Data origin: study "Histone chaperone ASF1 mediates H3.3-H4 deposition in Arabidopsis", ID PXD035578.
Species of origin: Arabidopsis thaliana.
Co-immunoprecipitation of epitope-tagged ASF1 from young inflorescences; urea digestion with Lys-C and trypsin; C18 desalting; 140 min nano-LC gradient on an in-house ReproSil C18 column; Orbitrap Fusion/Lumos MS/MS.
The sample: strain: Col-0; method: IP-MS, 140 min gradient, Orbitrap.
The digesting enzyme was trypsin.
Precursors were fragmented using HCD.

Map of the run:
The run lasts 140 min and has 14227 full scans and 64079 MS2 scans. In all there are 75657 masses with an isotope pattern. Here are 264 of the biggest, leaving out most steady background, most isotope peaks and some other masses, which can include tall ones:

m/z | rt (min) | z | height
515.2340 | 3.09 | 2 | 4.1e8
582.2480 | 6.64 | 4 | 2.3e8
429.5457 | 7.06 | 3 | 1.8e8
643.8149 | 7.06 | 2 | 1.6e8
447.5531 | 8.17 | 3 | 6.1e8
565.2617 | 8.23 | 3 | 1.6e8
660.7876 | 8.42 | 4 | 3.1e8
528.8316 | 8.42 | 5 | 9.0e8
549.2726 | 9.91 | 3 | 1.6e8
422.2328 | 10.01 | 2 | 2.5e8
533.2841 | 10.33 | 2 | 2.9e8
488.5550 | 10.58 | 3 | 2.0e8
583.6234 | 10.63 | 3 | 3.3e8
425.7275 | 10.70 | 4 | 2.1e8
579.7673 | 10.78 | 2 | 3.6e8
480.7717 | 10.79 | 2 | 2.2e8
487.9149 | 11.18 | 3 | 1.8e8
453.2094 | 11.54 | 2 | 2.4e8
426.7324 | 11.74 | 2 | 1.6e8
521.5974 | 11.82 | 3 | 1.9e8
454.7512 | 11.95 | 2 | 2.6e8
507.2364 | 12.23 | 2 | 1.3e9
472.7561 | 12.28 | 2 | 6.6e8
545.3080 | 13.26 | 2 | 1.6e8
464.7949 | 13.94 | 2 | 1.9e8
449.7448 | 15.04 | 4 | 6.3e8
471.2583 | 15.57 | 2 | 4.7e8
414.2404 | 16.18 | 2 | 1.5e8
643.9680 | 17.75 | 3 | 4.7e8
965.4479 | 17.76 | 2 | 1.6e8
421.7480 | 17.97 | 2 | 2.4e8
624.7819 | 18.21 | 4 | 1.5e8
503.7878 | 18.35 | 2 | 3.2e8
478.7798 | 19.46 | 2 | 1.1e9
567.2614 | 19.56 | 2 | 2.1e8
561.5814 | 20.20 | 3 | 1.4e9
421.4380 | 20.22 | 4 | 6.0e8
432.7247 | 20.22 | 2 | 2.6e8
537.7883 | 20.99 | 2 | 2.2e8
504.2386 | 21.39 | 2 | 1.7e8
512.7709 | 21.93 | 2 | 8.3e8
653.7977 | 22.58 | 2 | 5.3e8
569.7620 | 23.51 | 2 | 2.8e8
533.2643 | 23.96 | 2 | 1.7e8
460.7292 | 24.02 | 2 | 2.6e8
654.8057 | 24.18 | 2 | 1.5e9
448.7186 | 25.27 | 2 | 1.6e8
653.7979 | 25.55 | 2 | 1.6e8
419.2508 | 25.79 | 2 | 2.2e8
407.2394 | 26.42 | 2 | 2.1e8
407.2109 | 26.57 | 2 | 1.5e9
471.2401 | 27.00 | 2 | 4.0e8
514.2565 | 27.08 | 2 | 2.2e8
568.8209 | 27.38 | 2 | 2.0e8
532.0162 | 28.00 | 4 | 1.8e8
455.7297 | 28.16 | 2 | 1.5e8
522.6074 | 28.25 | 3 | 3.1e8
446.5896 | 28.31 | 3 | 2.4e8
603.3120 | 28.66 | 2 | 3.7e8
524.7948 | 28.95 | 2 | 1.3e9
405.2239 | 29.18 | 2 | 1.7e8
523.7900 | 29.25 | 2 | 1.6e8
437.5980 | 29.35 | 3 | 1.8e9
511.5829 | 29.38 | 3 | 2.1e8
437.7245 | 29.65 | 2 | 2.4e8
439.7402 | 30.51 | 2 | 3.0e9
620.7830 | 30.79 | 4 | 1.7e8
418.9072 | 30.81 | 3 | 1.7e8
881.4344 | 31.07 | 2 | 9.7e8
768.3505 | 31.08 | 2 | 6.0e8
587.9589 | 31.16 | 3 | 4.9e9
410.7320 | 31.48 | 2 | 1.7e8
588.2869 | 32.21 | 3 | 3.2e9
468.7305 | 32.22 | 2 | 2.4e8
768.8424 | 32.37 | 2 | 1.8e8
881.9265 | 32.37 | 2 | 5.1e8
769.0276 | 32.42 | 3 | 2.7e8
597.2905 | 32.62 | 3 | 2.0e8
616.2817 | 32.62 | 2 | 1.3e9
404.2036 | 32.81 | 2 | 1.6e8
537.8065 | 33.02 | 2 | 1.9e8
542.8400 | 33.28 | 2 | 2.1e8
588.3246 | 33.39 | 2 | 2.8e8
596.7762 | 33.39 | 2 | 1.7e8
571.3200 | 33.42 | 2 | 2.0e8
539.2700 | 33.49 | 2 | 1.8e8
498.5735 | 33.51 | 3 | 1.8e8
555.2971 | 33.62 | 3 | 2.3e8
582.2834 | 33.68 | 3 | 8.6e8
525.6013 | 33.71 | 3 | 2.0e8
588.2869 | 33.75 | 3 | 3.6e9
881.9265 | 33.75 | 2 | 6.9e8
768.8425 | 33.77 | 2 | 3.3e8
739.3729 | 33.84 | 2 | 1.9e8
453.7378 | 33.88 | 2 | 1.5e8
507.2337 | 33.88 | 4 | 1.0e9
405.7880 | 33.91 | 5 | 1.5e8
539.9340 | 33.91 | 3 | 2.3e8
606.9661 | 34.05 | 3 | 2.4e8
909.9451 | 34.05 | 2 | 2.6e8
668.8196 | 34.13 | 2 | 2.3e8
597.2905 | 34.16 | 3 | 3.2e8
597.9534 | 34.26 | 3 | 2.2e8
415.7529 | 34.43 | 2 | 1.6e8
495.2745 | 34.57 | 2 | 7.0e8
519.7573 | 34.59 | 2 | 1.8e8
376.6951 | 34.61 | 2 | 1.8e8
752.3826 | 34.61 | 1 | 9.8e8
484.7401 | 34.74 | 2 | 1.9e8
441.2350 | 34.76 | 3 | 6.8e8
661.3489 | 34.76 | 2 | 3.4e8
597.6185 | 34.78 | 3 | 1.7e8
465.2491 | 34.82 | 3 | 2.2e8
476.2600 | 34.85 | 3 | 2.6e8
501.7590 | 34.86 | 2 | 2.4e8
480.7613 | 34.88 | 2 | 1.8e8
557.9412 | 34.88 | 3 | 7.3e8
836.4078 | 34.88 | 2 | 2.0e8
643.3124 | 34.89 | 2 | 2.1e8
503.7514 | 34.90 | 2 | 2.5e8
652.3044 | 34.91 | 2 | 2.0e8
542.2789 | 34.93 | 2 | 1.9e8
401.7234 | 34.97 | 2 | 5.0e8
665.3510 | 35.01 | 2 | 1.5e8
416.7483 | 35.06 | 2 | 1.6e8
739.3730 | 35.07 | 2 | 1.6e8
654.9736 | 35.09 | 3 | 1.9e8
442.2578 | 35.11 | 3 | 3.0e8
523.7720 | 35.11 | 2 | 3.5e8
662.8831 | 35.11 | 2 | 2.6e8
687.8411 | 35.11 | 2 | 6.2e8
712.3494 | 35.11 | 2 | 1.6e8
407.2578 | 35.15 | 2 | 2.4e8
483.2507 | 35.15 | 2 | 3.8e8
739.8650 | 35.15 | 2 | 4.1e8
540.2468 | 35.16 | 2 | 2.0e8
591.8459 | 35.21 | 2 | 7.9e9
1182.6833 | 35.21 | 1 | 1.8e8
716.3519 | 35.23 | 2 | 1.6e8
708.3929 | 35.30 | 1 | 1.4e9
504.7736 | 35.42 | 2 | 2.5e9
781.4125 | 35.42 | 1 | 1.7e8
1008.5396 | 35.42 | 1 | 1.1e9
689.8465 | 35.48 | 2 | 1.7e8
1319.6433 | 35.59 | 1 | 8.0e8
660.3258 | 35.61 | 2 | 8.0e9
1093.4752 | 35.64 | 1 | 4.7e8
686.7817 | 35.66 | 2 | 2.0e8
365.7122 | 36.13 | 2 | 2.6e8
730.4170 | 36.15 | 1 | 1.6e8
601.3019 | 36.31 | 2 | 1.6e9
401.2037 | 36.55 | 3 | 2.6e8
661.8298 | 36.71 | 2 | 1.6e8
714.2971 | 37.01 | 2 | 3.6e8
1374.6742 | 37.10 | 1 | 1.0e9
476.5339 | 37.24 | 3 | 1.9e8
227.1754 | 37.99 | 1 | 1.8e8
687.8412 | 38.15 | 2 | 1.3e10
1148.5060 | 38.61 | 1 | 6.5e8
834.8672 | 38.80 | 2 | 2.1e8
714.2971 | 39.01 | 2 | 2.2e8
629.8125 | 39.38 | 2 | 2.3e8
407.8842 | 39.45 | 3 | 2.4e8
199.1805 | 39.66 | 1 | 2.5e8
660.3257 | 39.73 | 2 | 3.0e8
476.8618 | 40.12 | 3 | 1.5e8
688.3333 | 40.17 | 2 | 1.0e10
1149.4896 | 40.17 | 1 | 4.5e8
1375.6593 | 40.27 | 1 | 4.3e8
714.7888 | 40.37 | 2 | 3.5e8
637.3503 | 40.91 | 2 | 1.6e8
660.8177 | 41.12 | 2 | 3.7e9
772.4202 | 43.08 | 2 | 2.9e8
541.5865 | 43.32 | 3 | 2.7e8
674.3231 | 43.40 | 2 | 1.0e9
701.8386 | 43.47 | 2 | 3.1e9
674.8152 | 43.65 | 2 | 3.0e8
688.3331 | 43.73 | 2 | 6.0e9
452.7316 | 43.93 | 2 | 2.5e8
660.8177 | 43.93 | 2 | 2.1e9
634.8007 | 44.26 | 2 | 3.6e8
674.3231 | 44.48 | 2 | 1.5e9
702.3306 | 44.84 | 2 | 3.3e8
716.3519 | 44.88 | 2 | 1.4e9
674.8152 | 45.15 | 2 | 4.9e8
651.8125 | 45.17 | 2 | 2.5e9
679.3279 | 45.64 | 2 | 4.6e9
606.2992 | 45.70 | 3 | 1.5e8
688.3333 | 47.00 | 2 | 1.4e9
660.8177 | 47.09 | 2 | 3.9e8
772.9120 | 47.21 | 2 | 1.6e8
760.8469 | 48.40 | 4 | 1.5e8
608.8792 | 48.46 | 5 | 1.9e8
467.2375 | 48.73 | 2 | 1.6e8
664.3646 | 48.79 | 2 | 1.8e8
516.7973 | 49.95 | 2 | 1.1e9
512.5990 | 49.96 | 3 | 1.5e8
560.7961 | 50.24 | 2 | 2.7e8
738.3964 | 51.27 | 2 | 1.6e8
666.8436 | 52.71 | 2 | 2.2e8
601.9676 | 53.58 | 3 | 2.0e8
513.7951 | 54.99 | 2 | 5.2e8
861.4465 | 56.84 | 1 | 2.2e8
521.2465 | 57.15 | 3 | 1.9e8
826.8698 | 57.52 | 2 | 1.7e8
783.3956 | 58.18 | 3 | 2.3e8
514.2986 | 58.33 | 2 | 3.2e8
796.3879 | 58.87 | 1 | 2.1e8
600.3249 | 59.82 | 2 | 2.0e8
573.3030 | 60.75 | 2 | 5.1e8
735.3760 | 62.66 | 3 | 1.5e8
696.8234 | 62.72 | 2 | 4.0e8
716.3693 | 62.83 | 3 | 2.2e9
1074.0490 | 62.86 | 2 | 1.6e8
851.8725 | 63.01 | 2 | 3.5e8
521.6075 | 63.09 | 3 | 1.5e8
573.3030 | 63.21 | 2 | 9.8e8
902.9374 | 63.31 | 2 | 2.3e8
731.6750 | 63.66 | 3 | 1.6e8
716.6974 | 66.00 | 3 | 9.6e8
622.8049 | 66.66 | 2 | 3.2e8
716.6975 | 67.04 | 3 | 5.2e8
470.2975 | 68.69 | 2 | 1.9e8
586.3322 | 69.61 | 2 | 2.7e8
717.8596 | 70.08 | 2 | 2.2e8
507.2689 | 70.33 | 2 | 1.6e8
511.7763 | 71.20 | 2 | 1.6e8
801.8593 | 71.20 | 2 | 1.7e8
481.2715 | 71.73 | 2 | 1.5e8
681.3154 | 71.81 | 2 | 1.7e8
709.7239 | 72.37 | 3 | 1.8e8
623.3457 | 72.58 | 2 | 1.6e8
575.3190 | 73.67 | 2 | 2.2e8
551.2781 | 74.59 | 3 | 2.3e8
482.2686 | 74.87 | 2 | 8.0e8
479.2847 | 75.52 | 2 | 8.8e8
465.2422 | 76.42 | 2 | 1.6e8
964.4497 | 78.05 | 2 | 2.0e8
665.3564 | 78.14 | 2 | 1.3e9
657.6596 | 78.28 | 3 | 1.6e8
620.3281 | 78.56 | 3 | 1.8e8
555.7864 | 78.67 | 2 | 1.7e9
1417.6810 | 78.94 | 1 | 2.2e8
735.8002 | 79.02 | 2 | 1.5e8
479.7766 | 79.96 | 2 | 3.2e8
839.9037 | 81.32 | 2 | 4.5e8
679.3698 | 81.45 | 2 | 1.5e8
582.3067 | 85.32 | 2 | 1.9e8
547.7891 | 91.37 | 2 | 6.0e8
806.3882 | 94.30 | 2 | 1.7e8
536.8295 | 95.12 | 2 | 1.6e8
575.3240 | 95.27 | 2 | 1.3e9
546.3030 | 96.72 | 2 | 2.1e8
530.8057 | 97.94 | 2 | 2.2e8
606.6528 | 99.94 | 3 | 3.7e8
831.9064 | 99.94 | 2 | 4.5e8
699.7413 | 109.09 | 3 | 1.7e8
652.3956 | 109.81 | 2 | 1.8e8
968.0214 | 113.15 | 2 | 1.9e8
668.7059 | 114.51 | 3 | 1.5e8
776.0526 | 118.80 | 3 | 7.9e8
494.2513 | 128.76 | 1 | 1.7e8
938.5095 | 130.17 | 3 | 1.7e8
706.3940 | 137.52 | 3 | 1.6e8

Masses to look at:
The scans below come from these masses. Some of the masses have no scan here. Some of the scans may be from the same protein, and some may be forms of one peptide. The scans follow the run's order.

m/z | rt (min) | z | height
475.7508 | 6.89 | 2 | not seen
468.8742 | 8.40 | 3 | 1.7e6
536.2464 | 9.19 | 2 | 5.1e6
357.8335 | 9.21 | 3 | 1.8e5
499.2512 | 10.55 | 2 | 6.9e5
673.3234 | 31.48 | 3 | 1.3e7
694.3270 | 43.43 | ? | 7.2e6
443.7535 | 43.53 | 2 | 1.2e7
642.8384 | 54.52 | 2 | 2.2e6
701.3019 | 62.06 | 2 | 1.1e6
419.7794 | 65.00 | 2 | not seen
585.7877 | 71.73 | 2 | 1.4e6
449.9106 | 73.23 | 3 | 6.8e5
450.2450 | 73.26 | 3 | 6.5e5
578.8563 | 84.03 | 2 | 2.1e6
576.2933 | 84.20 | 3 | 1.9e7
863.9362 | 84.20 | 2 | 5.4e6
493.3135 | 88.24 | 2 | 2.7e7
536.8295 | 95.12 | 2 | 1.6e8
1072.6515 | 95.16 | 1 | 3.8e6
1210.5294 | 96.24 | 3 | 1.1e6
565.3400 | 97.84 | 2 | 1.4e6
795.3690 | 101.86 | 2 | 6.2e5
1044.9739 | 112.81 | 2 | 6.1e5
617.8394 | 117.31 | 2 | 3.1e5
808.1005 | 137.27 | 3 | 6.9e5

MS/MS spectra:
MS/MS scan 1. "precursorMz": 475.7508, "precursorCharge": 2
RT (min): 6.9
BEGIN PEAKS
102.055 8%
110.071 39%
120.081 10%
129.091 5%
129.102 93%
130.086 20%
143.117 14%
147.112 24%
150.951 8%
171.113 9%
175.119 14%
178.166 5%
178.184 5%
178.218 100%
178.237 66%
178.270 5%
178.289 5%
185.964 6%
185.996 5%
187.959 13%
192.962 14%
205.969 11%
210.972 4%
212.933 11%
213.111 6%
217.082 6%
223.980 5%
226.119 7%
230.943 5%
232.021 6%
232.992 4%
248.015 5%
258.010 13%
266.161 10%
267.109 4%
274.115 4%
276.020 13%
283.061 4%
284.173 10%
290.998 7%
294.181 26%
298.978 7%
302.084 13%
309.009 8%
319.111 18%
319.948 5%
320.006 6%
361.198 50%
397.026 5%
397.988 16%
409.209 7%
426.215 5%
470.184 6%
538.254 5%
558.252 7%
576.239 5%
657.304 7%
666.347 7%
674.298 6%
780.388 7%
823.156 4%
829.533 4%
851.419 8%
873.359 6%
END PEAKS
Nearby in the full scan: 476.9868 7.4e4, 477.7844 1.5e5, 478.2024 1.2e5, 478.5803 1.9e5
Hits:
* VANKEDFK - 99%
From: Protein SLOW WALKER 2 (SWA2, F4IDC2)
Peaks accounted for:
mz,ion
102.06,immonium E
120.08,immonium F
129.10,y_1-H2O
130.09,y_1-NH3
143.12,a_2
147.11,y_1
171.11,b_2
294.18,y_2
409.21,y_3
426.22,y_7++
538.25,y_4
666.35,y_5
780.39,y_6
851.42,y_7

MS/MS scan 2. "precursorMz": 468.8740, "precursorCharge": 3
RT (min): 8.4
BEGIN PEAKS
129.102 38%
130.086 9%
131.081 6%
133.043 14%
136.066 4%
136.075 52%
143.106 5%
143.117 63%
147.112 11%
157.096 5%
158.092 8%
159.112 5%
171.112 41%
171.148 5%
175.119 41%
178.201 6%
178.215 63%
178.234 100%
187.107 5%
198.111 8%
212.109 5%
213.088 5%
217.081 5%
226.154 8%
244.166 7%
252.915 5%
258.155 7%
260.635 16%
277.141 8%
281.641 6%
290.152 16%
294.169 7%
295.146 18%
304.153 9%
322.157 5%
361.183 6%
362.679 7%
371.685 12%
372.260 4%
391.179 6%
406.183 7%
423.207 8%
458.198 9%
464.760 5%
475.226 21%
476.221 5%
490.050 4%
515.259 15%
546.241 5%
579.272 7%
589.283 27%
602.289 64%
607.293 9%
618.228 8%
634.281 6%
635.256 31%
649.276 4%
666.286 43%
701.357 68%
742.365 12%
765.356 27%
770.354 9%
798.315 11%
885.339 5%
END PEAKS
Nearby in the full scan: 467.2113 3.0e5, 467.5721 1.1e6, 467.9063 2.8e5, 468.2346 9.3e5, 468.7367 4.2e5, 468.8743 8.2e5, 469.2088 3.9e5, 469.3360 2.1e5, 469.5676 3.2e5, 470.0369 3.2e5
Hits:
* HREPSYC[+57.0215]NADR - 99%
From: Protein SLOW WALKER 2 (SWA2, F4IDC2)
Peaks accounted for:
mz,ion
133.04,immonium C(cam)
136.08,immonium Y
158.09,y_1-NH3
175.12,y_1
212.11,b_3++
260.64,b_4++
277.14,b_2-NH3
294.17,b_2
295.15,b_5-H2O++
304.15,b_5++
361.18,y_3
406.18,b_3-NH3
423.21,b_3
458.20,y_4-NH3
475.23,y_4
589.28,b_5-H2O
607.29,b_5
618.23,y_5-NH3
634.28,y_10++
635.26,y_5
742.37,a_6
770.35,b_6
798.32,y_6
885.34,y_7

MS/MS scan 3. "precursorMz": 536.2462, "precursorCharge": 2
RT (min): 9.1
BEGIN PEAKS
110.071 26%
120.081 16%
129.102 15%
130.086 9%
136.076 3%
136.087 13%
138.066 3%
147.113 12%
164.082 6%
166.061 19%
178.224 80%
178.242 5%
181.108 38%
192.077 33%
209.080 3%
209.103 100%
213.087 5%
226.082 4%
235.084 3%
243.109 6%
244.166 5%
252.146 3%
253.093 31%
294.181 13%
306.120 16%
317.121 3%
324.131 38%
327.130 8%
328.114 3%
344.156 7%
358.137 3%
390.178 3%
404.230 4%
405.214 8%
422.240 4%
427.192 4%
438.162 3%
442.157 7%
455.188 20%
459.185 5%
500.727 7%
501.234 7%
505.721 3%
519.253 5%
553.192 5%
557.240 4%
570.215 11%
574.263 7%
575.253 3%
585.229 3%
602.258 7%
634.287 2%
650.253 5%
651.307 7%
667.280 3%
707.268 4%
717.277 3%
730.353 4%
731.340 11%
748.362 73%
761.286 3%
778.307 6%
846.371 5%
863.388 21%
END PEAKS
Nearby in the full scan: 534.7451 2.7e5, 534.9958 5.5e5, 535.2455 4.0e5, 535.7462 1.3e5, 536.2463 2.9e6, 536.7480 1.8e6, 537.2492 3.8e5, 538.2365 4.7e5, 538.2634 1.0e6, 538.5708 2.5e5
Hits:
* AHDPDNQFK - 99%
From: Small ribosomal subunit protein uS17c (RPS17, P16180)
Peaks accounted for:
mz,ion
110.07,immonium H
120.08,immonium F
129.10,y_1-H2O
130.09,y_1-NH3
147.11,y_1
181.11,a_2
209.10,b_2
213.09,internal DP
243.11,internal NQ
253.09,internal HD
294.18,y_2
306.12,b_3-H2O
324.13,b_3
327.13,internal PDN
328.11,internal DPD
358.14,internal DNQ
390.18,internal NQF
404.23,y_3-H2O
405.21,y_3-NH3
422.24,y_3
442.16,internal DPDN
455.19,internal PDNQ
500.73,y_8++
519.25,y_4-NH3
602.26,internal PDNQF
634.29,y_5-NH3
650.25,b_6
651.31,y_5
730.35,y_6-H2O
731.34,y_6-NH3
748.36,y_6
761.29,b_7-NH3
778.31,b_7
863.39,y_7

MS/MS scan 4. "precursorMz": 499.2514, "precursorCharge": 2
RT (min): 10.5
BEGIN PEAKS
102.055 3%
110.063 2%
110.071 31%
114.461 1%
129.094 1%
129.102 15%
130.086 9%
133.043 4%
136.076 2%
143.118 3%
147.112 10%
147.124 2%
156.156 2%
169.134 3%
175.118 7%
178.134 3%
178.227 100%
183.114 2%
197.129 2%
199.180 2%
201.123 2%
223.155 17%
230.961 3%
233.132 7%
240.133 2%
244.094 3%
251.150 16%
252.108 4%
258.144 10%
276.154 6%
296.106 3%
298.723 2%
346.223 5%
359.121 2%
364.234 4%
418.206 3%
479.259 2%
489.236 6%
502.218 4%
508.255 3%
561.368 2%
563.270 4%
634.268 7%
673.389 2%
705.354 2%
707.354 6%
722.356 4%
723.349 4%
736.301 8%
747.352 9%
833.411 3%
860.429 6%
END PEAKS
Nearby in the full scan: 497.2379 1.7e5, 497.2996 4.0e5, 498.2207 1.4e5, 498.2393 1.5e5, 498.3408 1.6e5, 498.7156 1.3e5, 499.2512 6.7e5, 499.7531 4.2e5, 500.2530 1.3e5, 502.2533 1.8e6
Hits:
* HLIDQDEK - 99%
From: Protein SLOW WALKER 2 (SWA2, F4IDC2)
Peaks accounted for:
mz,ion
102.06,immonium E
110.07,immonium H
129.10,y_1-H2O
130.09,y_1-NH3
147.11,y_1
223.16,a_2
240.13,b_4++
251.15,b_2
258.14,y_2-H2O
276.15,y_2
346.22,b_3-H2O
359.12,internal DQD
364.23,b_3
479.26,b_4
502.22,y_4-NH3
634.27,y_5
747.35,y_6
860.43,y_7

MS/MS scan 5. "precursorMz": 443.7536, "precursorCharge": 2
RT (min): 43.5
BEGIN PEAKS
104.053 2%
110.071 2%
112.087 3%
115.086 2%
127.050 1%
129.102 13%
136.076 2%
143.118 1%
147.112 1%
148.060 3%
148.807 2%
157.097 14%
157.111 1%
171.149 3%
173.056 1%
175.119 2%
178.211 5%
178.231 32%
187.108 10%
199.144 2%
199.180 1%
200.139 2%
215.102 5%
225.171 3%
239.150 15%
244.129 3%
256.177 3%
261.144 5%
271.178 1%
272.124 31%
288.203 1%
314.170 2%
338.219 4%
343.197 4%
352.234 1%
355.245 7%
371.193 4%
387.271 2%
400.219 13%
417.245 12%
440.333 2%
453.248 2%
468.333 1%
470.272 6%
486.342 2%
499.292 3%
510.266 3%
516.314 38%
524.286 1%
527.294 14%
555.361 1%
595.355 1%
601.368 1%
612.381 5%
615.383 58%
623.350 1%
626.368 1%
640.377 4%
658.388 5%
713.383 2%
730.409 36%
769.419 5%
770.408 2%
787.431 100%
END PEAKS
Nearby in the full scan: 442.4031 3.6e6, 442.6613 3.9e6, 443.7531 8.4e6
Hits:
* VGDVVRLE - 99%
From: Small ribosomal subunit protein uS17c (RPS17, P16180)
Peaks accounted for:
mz,ion
112.09,immonium R-NH3
129.10,a_2
148.06,y_1
157.10,b_2
171.15,internal VV-CO
173.06,internal GD
187.11,internal DV-CO
199.14,internal VV
215.10,internal DV
244.13,a_3
256.18,internal VR
261.14,y_2
272.12,b_3
314.17,internal DVV
343.20,a_4
355.25,internal VVR
371.19,b_4
400.22,y_3-NH3
417.25,y_3
470.27,internal DVVR
499.29,y_4-NH3
516.31,y_4
615.38,y_5
713.38,y_6-NH3
730.41,y_6
769.42,y_7-H2O
770.41,y_7-NH3
787.43,y_7

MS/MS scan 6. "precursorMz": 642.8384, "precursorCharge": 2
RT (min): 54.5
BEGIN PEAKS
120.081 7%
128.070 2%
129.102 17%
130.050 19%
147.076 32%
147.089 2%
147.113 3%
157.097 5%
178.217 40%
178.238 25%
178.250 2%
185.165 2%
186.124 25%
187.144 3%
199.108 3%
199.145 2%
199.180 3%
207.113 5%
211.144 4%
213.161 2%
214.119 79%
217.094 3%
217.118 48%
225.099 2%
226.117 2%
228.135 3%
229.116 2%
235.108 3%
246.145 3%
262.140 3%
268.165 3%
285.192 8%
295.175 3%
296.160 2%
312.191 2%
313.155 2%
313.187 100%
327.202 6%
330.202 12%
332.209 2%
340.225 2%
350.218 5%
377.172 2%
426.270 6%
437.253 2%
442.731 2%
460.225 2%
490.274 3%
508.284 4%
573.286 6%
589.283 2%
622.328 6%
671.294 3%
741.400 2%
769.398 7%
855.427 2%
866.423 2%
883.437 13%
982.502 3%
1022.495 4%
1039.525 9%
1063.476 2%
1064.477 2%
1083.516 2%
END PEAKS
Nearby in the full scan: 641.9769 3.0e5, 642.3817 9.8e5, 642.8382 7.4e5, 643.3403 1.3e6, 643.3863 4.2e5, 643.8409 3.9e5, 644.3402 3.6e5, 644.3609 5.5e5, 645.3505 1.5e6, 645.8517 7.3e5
Hits:
* LVHSANFNVGVQ - 99%
From: Protein SLOW WALKER 2 (SWA2, F4IDC2)
Peaks accounted for:
mz,ion
120.08,immonium F
130.05,y_1-NH3
147.08,y_1
185.17,a_2
213.16,b_2
228.14,y_2-H2O
229.12,y_2-NH3
246.15,y_2
332.21,b_3-H2O
350.22,b_3
437.25,b_4
490.27,b_5-H2O
508.28,b_5
622.33,b_6
741.40,a_7
769.40,b_7
866.42,b_8-NH3
883.44,b_8
982.50,b_9
1022.50,b_10-NH3
1039.53,b_10

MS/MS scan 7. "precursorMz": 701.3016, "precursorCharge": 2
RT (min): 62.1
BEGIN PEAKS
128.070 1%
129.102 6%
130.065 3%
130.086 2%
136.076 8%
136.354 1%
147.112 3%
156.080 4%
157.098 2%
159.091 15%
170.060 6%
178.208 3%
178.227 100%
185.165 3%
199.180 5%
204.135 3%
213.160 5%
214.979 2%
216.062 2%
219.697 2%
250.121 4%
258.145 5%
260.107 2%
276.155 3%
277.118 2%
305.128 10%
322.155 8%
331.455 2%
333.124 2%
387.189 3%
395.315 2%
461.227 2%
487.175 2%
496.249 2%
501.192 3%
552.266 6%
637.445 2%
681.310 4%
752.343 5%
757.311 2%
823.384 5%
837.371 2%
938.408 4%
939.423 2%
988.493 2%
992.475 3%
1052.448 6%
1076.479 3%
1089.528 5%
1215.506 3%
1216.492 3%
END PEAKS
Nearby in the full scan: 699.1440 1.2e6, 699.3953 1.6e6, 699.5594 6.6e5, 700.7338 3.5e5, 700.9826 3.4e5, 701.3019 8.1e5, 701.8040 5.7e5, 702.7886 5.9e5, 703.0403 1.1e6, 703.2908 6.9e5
Hits:
* WYNDAAEFEEK - 99%
From: Protein SLOW WALKER 2 (SWA2, F4IDC2)
Peaks accounted for:
mz,ion
129.10,y_1-H2O
130.09,y_1-NH3
136.08,immonium Y
147.11,y_1
159.09,immonium W
258.15,y_2-H2O
276.16,y_2
322.16,a_2
387.19,y_3-H2O
552.27,y_4
681.31,y_5
752.34,y_6
823.38,y_7
938.41,y_8
1052.45,y_9
1215.51,y_10

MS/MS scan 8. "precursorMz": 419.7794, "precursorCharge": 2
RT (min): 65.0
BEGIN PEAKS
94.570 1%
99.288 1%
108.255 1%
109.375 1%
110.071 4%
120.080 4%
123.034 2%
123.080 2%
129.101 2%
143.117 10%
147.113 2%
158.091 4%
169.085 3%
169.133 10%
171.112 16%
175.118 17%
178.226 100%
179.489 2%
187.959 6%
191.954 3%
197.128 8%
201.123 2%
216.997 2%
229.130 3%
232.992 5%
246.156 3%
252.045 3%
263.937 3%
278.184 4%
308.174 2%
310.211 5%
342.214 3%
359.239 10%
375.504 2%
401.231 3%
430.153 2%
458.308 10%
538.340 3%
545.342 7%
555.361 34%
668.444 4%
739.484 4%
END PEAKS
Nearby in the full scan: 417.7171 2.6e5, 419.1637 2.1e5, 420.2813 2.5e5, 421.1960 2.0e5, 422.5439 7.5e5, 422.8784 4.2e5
Hits:
* VALPVIAR - 99%
From: Small ribosomal subunit protein uS17c (RPS17, P16180)
Peaks accounted for:
mz,ion
143.12,a_2
158.09,y_1-NH3
171.11,b_2
175.12,y_1
229.13,y_2-NH3
246.16,y_2
278.18,y_5++
310.21,internal LPV
342.21,y_3-NH3
359.24,y_3
458.31,y_4
555.36,y_5
668.44,y_6
739.48,y_7

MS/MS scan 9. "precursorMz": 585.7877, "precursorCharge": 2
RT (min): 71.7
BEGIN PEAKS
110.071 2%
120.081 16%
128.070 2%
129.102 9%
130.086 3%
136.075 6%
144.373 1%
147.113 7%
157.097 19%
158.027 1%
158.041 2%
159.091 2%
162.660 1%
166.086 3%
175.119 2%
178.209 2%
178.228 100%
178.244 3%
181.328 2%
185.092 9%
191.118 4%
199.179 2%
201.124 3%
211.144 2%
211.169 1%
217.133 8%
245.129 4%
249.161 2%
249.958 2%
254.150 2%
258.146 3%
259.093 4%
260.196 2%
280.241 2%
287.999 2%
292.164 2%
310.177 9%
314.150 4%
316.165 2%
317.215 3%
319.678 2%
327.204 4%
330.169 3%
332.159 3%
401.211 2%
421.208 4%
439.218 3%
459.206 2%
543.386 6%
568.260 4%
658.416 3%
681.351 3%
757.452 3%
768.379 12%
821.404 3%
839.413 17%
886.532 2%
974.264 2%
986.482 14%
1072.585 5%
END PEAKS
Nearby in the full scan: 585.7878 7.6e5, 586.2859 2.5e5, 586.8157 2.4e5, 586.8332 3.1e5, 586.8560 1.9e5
Hits:
* SPFASLEEYK - 99%
From: Protein SLOW WALKER 2 (SWA2, F4IDC2)
Peaks accounted for:
mz,ion
120.08,immonium F
129.10,y_1-H2O
130.09,y_1-NH3
136.08,immonium Y
147.11,y_1
157.10,a_2
185.09,b_2
292.16,y_2-H2O
310.18,y_2
314.15,b_3-H2O
316.17,internal PFA
332.16,b_3
421.21,y_3-H2O
439.22,y_3
459.21,internal SLEE
568.26,y_4
681.35,y_5
768.38,y_6
821.40,y_7-H2O
839.41,y_7
986.48,y_8

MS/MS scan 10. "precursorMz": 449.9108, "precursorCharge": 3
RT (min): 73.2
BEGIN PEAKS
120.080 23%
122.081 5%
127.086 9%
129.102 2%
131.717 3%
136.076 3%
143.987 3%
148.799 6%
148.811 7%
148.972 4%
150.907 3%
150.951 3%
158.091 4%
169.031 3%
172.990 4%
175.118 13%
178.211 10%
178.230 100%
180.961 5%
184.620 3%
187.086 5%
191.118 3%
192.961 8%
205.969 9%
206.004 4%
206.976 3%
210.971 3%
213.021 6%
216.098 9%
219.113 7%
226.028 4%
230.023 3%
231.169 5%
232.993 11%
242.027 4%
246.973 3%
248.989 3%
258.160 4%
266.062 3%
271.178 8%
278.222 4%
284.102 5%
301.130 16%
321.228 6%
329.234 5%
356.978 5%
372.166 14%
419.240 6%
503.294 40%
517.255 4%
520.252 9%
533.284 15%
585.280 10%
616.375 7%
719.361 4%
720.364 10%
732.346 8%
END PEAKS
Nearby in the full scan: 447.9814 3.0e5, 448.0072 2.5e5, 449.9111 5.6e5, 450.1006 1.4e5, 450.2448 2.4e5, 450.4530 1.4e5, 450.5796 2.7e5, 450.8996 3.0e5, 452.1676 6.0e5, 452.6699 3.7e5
Hits:
* YHAVNFLSQIR - 99%
From: Protein SLOW WALKER 2 (SWA2, F4IDC2)
Peaks accounted for:
mz,ion
120.08,immonium F
136.08,immonium Y
158.09,y_1-NH3
175.12,y_1
271.18,y_2-NH3
301.13,b_2
372.17,b_3
503.29,y_4
585.28,b_5
616.38,y_5
732.35,b_6

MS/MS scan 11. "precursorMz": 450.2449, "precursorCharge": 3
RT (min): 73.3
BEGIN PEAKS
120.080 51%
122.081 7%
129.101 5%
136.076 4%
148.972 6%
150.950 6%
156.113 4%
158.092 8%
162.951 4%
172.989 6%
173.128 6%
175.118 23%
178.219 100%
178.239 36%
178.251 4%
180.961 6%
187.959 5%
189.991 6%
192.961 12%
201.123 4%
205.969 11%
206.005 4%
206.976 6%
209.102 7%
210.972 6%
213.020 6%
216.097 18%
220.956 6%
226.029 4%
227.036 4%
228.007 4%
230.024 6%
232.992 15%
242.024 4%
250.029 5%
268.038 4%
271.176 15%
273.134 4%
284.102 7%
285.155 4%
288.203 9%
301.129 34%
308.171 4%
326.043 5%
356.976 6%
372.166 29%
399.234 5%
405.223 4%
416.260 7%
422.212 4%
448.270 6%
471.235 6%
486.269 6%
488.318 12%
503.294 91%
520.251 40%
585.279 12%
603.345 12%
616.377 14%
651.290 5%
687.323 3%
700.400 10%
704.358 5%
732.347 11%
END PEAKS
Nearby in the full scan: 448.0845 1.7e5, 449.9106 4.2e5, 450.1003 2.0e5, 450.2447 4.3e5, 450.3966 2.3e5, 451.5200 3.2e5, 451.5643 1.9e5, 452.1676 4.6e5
Hits:
* YHAVNFLSQIR picked at isotope +1 - 99%
From: Protein SLOW WALKER 2 (SWA2, F4IDC2)
Peaks accounted for:
mz,ion
120.08,immonium F
136.08,immonium Y
158.09,y_1-NH3
173.13,internal LS-CO
175.12,y_1
201.12,internal LS
209.10,internal HA
216.10,internal SQ
271.18,y_2-NH3
273.13,a_2
285.16,internal AVN
288.20,y_2
301.13,b_2
308.17,internal HAV
372.17,b_3
399.23,y_3-NH3
416.26,y_3
422.21,internal HAVN
471.24,b_4
486.27,y_4-NH3
503.29,y_4
585.28,b_5
616.38,y_5
732.35,b_6

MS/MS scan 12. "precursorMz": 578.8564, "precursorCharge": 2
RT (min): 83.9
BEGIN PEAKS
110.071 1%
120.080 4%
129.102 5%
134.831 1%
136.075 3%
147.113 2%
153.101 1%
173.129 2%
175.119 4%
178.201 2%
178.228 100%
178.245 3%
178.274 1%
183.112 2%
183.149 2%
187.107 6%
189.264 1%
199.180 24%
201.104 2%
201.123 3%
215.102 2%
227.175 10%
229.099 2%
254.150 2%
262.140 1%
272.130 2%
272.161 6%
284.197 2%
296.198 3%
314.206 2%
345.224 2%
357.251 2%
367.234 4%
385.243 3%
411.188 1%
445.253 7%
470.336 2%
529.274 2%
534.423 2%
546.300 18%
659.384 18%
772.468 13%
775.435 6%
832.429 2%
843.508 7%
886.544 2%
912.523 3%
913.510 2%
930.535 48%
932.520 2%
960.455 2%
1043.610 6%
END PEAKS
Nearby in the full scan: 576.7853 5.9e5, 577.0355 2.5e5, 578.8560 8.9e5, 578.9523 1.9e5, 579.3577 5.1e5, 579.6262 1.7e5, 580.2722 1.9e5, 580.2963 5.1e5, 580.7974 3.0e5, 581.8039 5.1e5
Hits:
* ILSALLTGVNR - 99%
From: Protein SLOW WALKER 2 (SWA2, F4IDC2)
Peaks accounted for:
mz,ion
173.13,internal LS-CO
175.12,y_1
183.11,internal LS-H2O
199.18,a_2
201.12,internal LS
227.18,b_2
254.15,internal LSA-H2O
272.13,y_2-NH3
272.16,internal LSA
296.20,b_3-H2O
314.21,b_3
357.25,a_4
367.23,b_4-H2O
385.24,b_4
445.25,y_4
529.27,y_5-NH3
546.30,y_5
659.38,y_6
772.47,y_7
843.51,y_8
912.52,y_9-H2O
913.51,y_9-NH3
930.54,y_9
1043.61,y_10

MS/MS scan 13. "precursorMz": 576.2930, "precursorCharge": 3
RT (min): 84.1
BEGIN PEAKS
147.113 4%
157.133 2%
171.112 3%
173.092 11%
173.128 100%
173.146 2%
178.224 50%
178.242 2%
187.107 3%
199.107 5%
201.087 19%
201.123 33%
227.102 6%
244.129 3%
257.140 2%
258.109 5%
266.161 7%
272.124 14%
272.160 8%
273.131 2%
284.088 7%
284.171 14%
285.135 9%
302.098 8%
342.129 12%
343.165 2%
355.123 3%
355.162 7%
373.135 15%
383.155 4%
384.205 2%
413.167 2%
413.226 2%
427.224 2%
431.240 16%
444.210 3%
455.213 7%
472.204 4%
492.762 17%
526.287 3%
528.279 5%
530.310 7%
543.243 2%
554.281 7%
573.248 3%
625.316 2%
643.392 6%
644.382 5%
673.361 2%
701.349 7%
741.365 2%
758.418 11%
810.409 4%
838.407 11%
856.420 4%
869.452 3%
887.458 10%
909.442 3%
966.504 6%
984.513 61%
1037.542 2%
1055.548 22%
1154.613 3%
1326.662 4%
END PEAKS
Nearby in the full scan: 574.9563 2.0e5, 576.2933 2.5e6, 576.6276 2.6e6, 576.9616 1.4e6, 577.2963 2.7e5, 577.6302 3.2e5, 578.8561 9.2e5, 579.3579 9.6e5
Hits:
* SLAEGDVAPEDLVFHK - 99%
From: Protein SLOW WALKER 2 (SWA2, F4IDC2)
Peaks accounted for:
mz,ion
147.11,y_1
171.11,internal VA
173.09,internal AE-CO
173.13,a_2
199.11,internal PE-CO
201.09,internal AE
201.12,b_2
227.10,internal PE
257.14,internal FH-CO
258.11,internal AEG
266.16,y_2-H2O
272.12,internal GDV
272.16,b_3
284.09,internal EGD-H2O
284.17,y_2
285.14,internal FH
302.10,internal EGD
342.13,internal PED
373.14,internal AEGD
384.21,internal VFH
413.17,internal APED
413.23,y_3-H2O
431.24,y_3
455.21,internal PEDL
492.76,y_8++
528.28,y_9++
530.31,y_4
554.28,internal PEDLV
573.25,b_6
643.39,y_5
701.35,internal PEDLVF
758.42,y_6
869.45,y_7-H2O
887.46,y_7
966.50,y_8-H2O
984.51,y_8
1037.54,y_9-H2O
1055.55,y_9
1154.61,y_10
1326.66,y_12

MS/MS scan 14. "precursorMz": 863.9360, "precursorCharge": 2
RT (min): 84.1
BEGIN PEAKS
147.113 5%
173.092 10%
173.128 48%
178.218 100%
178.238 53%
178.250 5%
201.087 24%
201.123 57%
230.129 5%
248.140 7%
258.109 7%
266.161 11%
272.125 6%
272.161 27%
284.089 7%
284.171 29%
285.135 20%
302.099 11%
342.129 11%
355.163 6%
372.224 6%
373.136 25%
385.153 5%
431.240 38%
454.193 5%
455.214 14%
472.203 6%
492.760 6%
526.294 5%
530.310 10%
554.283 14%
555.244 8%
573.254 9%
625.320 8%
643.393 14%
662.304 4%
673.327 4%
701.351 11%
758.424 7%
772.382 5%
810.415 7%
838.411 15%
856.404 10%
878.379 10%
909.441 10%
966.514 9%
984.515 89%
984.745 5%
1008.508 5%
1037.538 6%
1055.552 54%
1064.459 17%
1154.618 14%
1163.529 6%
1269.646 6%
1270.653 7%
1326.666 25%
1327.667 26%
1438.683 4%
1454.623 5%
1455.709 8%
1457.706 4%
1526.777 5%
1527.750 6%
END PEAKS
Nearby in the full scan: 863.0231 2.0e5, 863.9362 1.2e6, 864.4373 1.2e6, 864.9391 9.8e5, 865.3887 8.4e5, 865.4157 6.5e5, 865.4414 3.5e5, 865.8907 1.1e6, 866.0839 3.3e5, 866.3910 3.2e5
The same neutral mass as scan 13, at another charge and at about the same time. Shared peaks include scan 13's y_4, y_5, y_6, y_8, y_8++, y_9, y_10 and y_12.
Hits:
* SLAEGDVAPEDLVFHK - 99%
From: Protein SLOW WALKER 2 (SWA2, F4IDC2)
Peaks accounted for:
mz,ion
147.11,y_1
173.09,internal AE-CO
173.13,a_2
201.09,internal AE
201.12,b_2
258.11,internal AEG
266.16,y_2-H2O
272.13,internal GDV
272.16,b_3
284.09,internal EGD-H2O
284.17,y_2
285.14,internal FH
302.10,internal EGD
342.13,internal PED
373.14,internal AEGD
431.24,y_3
455.21,internal PEDL
492.76,y_8++
530.31,y_4
554.28,internal PEDLV
555.24,b_6-H2O
573.25,b_6
643.39,y_5
701.35,internal PEDLVF
758.42,y_6
984.52,y_8
1037.54,y_9-H2O
1055.55,y_9
1154.62,y_10
1269.65,y_11
1270.65,y_11 M+1
1326.67,y_12
1327.67,y_12 M+1
1438.68,y_13-NH3
1455.71,y_13

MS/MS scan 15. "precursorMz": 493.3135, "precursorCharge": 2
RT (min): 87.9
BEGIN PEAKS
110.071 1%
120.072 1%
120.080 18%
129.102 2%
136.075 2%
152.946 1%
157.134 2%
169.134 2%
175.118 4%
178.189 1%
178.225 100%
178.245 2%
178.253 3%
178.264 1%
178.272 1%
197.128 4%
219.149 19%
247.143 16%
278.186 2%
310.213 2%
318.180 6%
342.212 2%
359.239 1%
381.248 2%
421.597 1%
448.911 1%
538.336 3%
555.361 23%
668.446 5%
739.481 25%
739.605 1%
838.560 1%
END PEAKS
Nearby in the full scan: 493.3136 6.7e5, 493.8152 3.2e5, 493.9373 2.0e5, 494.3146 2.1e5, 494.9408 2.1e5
Against scan 8, this peptide measures about 147.07 Da heavier. The peaks in common include that scan's y_1, y_3, y_5, y_5++, y_6 and y_7. Shifted by that mass: that scan's b_2 to 318.18 (b_3 here).
Hits:
* FVALPVIAR - 99%
From: Small ribosomal subunit protein uS17c (RPS17, P16180)
Peaks accounted for:
mz,ion
120.08,immonium F
169.13,internal PV-CO
175.12,y_1
197.13,internal PV
219.15,a_2
247.14,b_2
278.19,y_5++
310.21,internal LPV
318.18,b_3
342.21,y_3-NH3
359.24,y_3
381.25,internal VALP
538.34,y_5-NH3
555.36,y_5
668.45,y_6
739.48,y_7

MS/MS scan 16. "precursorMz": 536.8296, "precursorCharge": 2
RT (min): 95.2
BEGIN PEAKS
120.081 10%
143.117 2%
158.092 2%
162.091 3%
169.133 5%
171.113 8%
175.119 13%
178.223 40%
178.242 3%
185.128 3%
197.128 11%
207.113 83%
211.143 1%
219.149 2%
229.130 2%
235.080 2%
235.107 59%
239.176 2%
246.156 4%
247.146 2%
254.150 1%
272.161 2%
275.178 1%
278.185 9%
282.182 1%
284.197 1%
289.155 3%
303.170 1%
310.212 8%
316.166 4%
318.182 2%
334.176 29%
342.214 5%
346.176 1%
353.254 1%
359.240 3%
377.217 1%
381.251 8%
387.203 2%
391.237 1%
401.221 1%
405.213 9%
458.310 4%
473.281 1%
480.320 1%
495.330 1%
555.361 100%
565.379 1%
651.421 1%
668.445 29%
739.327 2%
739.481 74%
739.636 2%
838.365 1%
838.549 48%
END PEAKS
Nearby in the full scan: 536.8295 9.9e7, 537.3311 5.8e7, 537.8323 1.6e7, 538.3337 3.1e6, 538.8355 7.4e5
Relative to scan 15, this peptide measures about 87.03 Da heavier. The peaks in common include that scan's y_1, y_3, y_5, y_5++, y_6 and y_7. Shifted by that mass: scan 15's b_2 to 334.18 (b_3 here), b_3 to 405.21 (b_4 here).
Hits:
* SFVALPVIAR - 99%
From: Small ribosomal subunit protein uS17c (RPS17, P16180)
Peaks accounted for:
mz,ion
120.08,immonium F
143.12,internal VA-CO
158.09,y_1-NH3
169.13,internal PV-CO
171.11,internal VA
175.12,y_1
185.13,internal AL
197.13,internal PV
207.11,a_2
211.14,internal LP
219.15,internal FV-CO
229.13,y_2-NH3
235.11,b_2
246.16,y_2
247.15,internal FV
278.19,y_5++
282.18,internal ALP
284.20,internal VAL
310.21,internal LPV
316.17,b_3-H2O
318.18,internal FVA
334.18,b_3
342.21,y_3-NH3
359.24,y_3
377.22,a_4
381.25,internal VALP
387.20,b_4-H2O
405.21,b_4
458.31,y_4
555.36,y_5
651.42,y_6-NH3
668.45,y_6
739.48,y_7
838.55,y_8

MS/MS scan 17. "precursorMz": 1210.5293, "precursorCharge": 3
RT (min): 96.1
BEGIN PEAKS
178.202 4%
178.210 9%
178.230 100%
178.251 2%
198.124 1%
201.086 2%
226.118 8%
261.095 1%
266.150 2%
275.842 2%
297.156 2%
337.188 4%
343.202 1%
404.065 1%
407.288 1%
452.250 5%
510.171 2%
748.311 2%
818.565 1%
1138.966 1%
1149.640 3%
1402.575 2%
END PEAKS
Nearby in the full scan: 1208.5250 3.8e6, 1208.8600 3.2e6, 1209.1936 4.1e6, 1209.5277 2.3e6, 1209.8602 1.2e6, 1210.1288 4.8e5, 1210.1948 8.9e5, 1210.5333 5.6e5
Hits: unidentified

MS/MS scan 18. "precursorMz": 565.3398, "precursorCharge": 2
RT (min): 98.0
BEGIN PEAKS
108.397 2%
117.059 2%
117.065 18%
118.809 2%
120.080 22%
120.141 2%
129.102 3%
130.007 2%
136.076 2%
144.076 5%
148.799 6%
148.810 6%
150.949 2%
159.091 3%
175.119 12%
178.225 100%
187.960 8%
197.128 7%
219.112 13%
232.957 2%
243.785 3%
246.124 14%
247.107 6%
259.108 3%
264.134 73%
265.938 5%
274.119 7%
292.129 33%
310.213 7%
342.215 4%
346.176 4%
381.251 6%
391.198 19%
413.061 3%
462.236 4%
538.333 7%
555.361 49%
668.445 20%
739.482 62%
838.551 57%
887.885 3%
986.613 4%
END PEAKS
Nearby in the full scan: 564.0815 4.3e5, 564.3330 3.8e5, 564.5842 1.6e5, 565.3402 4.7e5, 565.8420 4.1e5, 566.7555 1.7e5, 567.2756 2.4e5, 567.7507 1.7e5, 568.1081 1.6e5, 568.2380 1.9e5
Compared with scan 16, this peptide measures about 57.02 Da heavier. Shared peaks include scan 16's y_1, y_5, y_6, y_7 and y_8. Moved by the same mass: that scan's b_2 to 292.13, b_3 to 391.20, b_4 to 462.24.
Hits:
* [+57.0215]-SFVALPVIAR - 70%
* anything else - 30%
From: Small ribosomal subunit protein uS17c (RPS17, P16180), if the peptide is right
Peaks accounted for:
mz,ion
117.07,a_1
120.08,immonium F
175.12,y_1
197.13,internal PV
264.13,a_2
274.12,b_2-H2O
292.13,b_2
310.21,internal LPV
342.22,y_3-NH3
381.25,internal VALP
391.20,b_3
462.24,b_4
538.33,y_5-NH3
555.36,y_5
668.45,y_6
739.48,y_7
838.55,y_8

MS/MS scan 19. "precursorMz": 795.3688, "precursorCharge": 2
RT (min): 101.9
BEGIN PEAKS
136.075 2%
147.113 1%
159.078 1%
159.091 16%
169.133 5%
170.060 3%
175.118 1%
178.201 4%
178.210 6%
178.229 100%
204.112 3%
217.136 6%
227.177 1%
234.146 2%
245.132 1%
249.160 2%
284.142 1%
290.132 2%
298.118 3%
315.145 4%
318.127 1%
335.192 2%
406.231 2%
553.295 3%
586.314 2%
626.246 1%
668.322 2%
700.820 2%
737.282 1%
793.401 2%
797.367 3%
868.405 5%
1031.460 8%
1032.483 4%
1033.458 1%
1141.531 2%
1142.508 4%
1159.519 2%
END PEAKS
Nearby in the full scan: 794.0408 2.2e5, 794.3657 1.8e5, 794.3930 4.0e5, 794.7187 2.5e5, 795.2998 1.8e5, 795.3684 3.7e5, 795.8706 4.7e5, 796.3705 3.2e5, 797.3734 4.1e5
Hits:
* LMWQYAEDFATSK - 99%
From: Protein SLOW WALKER 2 (SWA2, F4IDC2)
Peaks accounted for:
mz,ion
136.08,immonium Y
147.11,y_1
159.09,immonium W
217.14,a_2
234.15,y_2
245.13,b_2
335.19,y_3
406.23,y_4
553.30,y_5
668.32,y_6
797.37,y_7
868.41,y_8
1031.46,y_9
1141.53,y_10-H2O
1142.51,y_10-NH3
1159.52,y_10

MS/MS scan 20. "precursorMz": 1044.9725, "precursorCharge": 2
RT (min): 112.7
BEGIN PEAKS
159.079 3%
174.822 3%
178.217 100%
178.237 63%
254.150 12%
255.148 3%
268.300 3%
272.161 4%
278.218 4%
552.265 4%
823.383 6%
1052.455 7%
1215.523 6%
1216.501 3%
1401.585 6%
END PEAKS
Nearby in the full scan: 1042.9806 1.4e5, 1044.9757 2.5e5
Against scan 7, the neutral mass is about 687.34 Da heavier. The peaks in common include scan 7's y_4, y_7, y_9 and y_10.
Hits:
* ASLLSSEWYNDAAEFEEK - 90%
From: Protein SLOW WALKER 2 (SWA2, F4IDC2)
Peaks accounted for:
mz,ion
159.08,b_2
254.15,b_3-H2O
272.16,b_3
552.27,y_4
823.38,y_7
1052.46,y_9
1215.52,y_10
1401.59,y_11

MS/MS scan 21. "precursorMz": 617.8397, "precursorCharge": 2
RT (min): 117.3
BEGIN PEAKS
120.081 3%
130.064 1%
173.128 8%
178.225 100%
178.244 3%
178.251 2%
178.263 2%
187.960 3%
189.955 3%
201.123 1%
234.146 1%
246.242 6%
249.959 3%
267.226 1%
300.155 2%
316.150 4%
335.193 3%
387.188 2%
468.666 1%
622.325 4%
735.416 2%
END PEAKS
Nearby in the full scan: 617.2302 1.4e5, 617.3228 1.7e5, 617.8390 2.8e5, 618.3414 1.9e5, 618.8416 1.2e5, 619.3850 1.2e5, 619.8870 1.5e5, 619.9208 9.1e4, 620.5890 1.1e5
Hits:
* SLDALLGMVTSK - 99%
From: Protein SLOW WALKER 2 (SWA2, F4IDC2)
Peaks accounted for:
mz,ion
173.13,a_2
201.12,b_2
234.15,y_2
316.15,b_3
335.19,y_3
387.19,b_4
622.33,y_6
735.42,y_7

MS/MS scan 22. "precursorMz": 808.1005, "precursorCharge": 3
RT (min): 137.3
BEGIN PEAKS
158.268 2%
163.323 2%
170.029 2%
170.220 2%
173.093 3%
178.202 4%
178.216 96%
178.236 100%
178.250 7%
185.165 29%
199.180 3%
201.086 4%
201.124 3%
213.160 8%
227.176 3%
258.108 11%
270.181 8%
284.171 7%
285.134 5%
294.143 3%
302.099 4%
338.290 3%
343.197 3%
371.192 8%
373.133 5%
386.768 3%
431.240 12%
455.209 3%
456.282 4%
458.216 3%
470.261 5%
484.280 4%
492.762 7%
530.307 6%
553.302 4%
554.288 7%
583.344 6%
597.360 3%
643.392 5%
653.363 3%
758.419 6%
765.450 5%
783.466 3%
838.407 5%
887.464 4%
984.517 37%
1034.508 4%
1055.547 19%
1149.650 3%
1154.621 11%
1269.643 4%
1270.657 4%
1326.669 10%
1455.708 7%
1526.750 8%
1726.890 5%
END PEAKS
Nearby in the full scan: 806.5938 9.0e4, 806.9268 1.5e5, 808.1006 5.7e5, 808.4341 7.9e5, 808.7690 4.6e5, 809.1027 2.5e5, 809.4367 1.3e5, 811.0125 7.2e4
Compared with scan 14, this peptide measures about 695.42 Da heavier. Recurring here: scan 14's y_6, y_8, y_8++, y_9, y_10, y_11, y_12 and y_13.
Hits:
* VIGAEILSLAEGDVAPEDLVFHK - 99%
From: Protein SLOW WALKER 2 (SWA2, F4IDC2)
Peaks accounted for:
mz,ion
185.17,a_2
213.16,b_2
258.11,internal GAE
270.18,b_3
284.17,y_2
302.10,internal EGD
371.19,internal IGAE
373.13,internal AEGD
431.24,y_3
470.26,b_5
492.76,y_8++
530.31,y_4
583.34,b_6
643.39,y_5
758.42,y_6
765.45,b_8-H2O
783.47,b_8
887.46,y_7
984.52,y_8
1055.55,y_9
1154.62,y_10
1269.64,y_11
1270.66,y_11 M+1
1326.67,y_12
1455.71,y_13
1526.75,y_14

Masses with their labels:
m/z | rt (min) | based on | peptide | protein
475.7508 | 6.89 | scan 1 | VANKEDFK | SWA2
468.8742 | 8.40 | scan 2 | HREPSYC[+57.0215]NADR | SWA2
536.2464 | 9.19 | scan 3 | AHDPDNQFK | RPS17
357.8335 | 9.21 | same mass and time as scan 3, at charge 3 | AHDPDNQFK | RPS17
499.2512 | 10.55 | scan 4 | HLIDQDEK | SWA2
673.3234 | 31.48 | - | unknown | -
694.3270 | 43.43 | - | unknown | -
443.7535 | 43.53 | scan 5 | VGDVVRLE | RPS17
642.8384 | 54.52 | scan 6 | LVHSANFNVGVQ | SWA2
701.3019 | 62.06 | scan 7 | WYNDAAEFEEK | SWA2
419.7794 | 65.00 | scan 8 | VALPVIAR | RPS17
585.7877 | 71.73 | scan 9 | SPFASLEEYK | SWA2
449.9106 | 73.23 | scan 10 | YHAVNFLSQIR | SWA2
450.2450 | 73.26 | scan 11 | YHAVNFLSQIR picked at isotope +1 | SWA2
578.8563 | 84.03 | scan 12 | ILSALLTGVNR | SWA2
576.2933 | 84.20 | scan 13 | SLAEGDVAPEDLVFHK | SWA2
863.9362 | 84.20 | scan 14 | SLAEGDVAPEDLVFHK | SWA2
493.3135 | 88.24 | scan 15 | FVALPVIAR | RPS17
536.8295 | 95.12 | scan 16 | SFVALPVIAR | RPS17
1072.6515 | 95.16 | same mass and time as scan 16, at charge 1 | SFVALPVIAR | RPS17
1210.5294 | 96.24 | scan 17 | unknown | -
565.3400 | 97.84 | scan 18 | [+57.0215]-SFVALPVIAR (uncertain) | RPS17, if the peptide is right
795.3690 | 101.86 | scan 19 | LMWQYAEDFATSK | SWA2
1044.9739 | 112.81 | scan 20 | ASLLSSEWYNDAAEFEEK | SWA2
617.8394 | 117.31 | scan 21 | SLDALLGMVTSK | SWA2
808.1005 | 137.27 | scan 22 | VIGAEILSLAEGDVAPEDLVFHK | SWA2

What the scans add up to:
- Scans 1, 2, 4, 6, 7, 9, 10, 11, 12, 13, 14, 19, 20, 21 and 22: 13 peptides of Protein SLOW WALKER 2 (SWA2, F4IDC2). These scans cover residues 137-154, 163-170, 183-195, 234-245, 401-411, 478-488, 512-523, 740-750, 827-849 and 1000-1017 of its 1043 residues.
- Scans 3, 5, 8, 15 and 16: 5 peptides of Small ribosomal subunit protein uS17c (RPS17, P16180). These scans cover residues 91-107 and 117-126 of its 149 residues. Scan 18 may belong here too.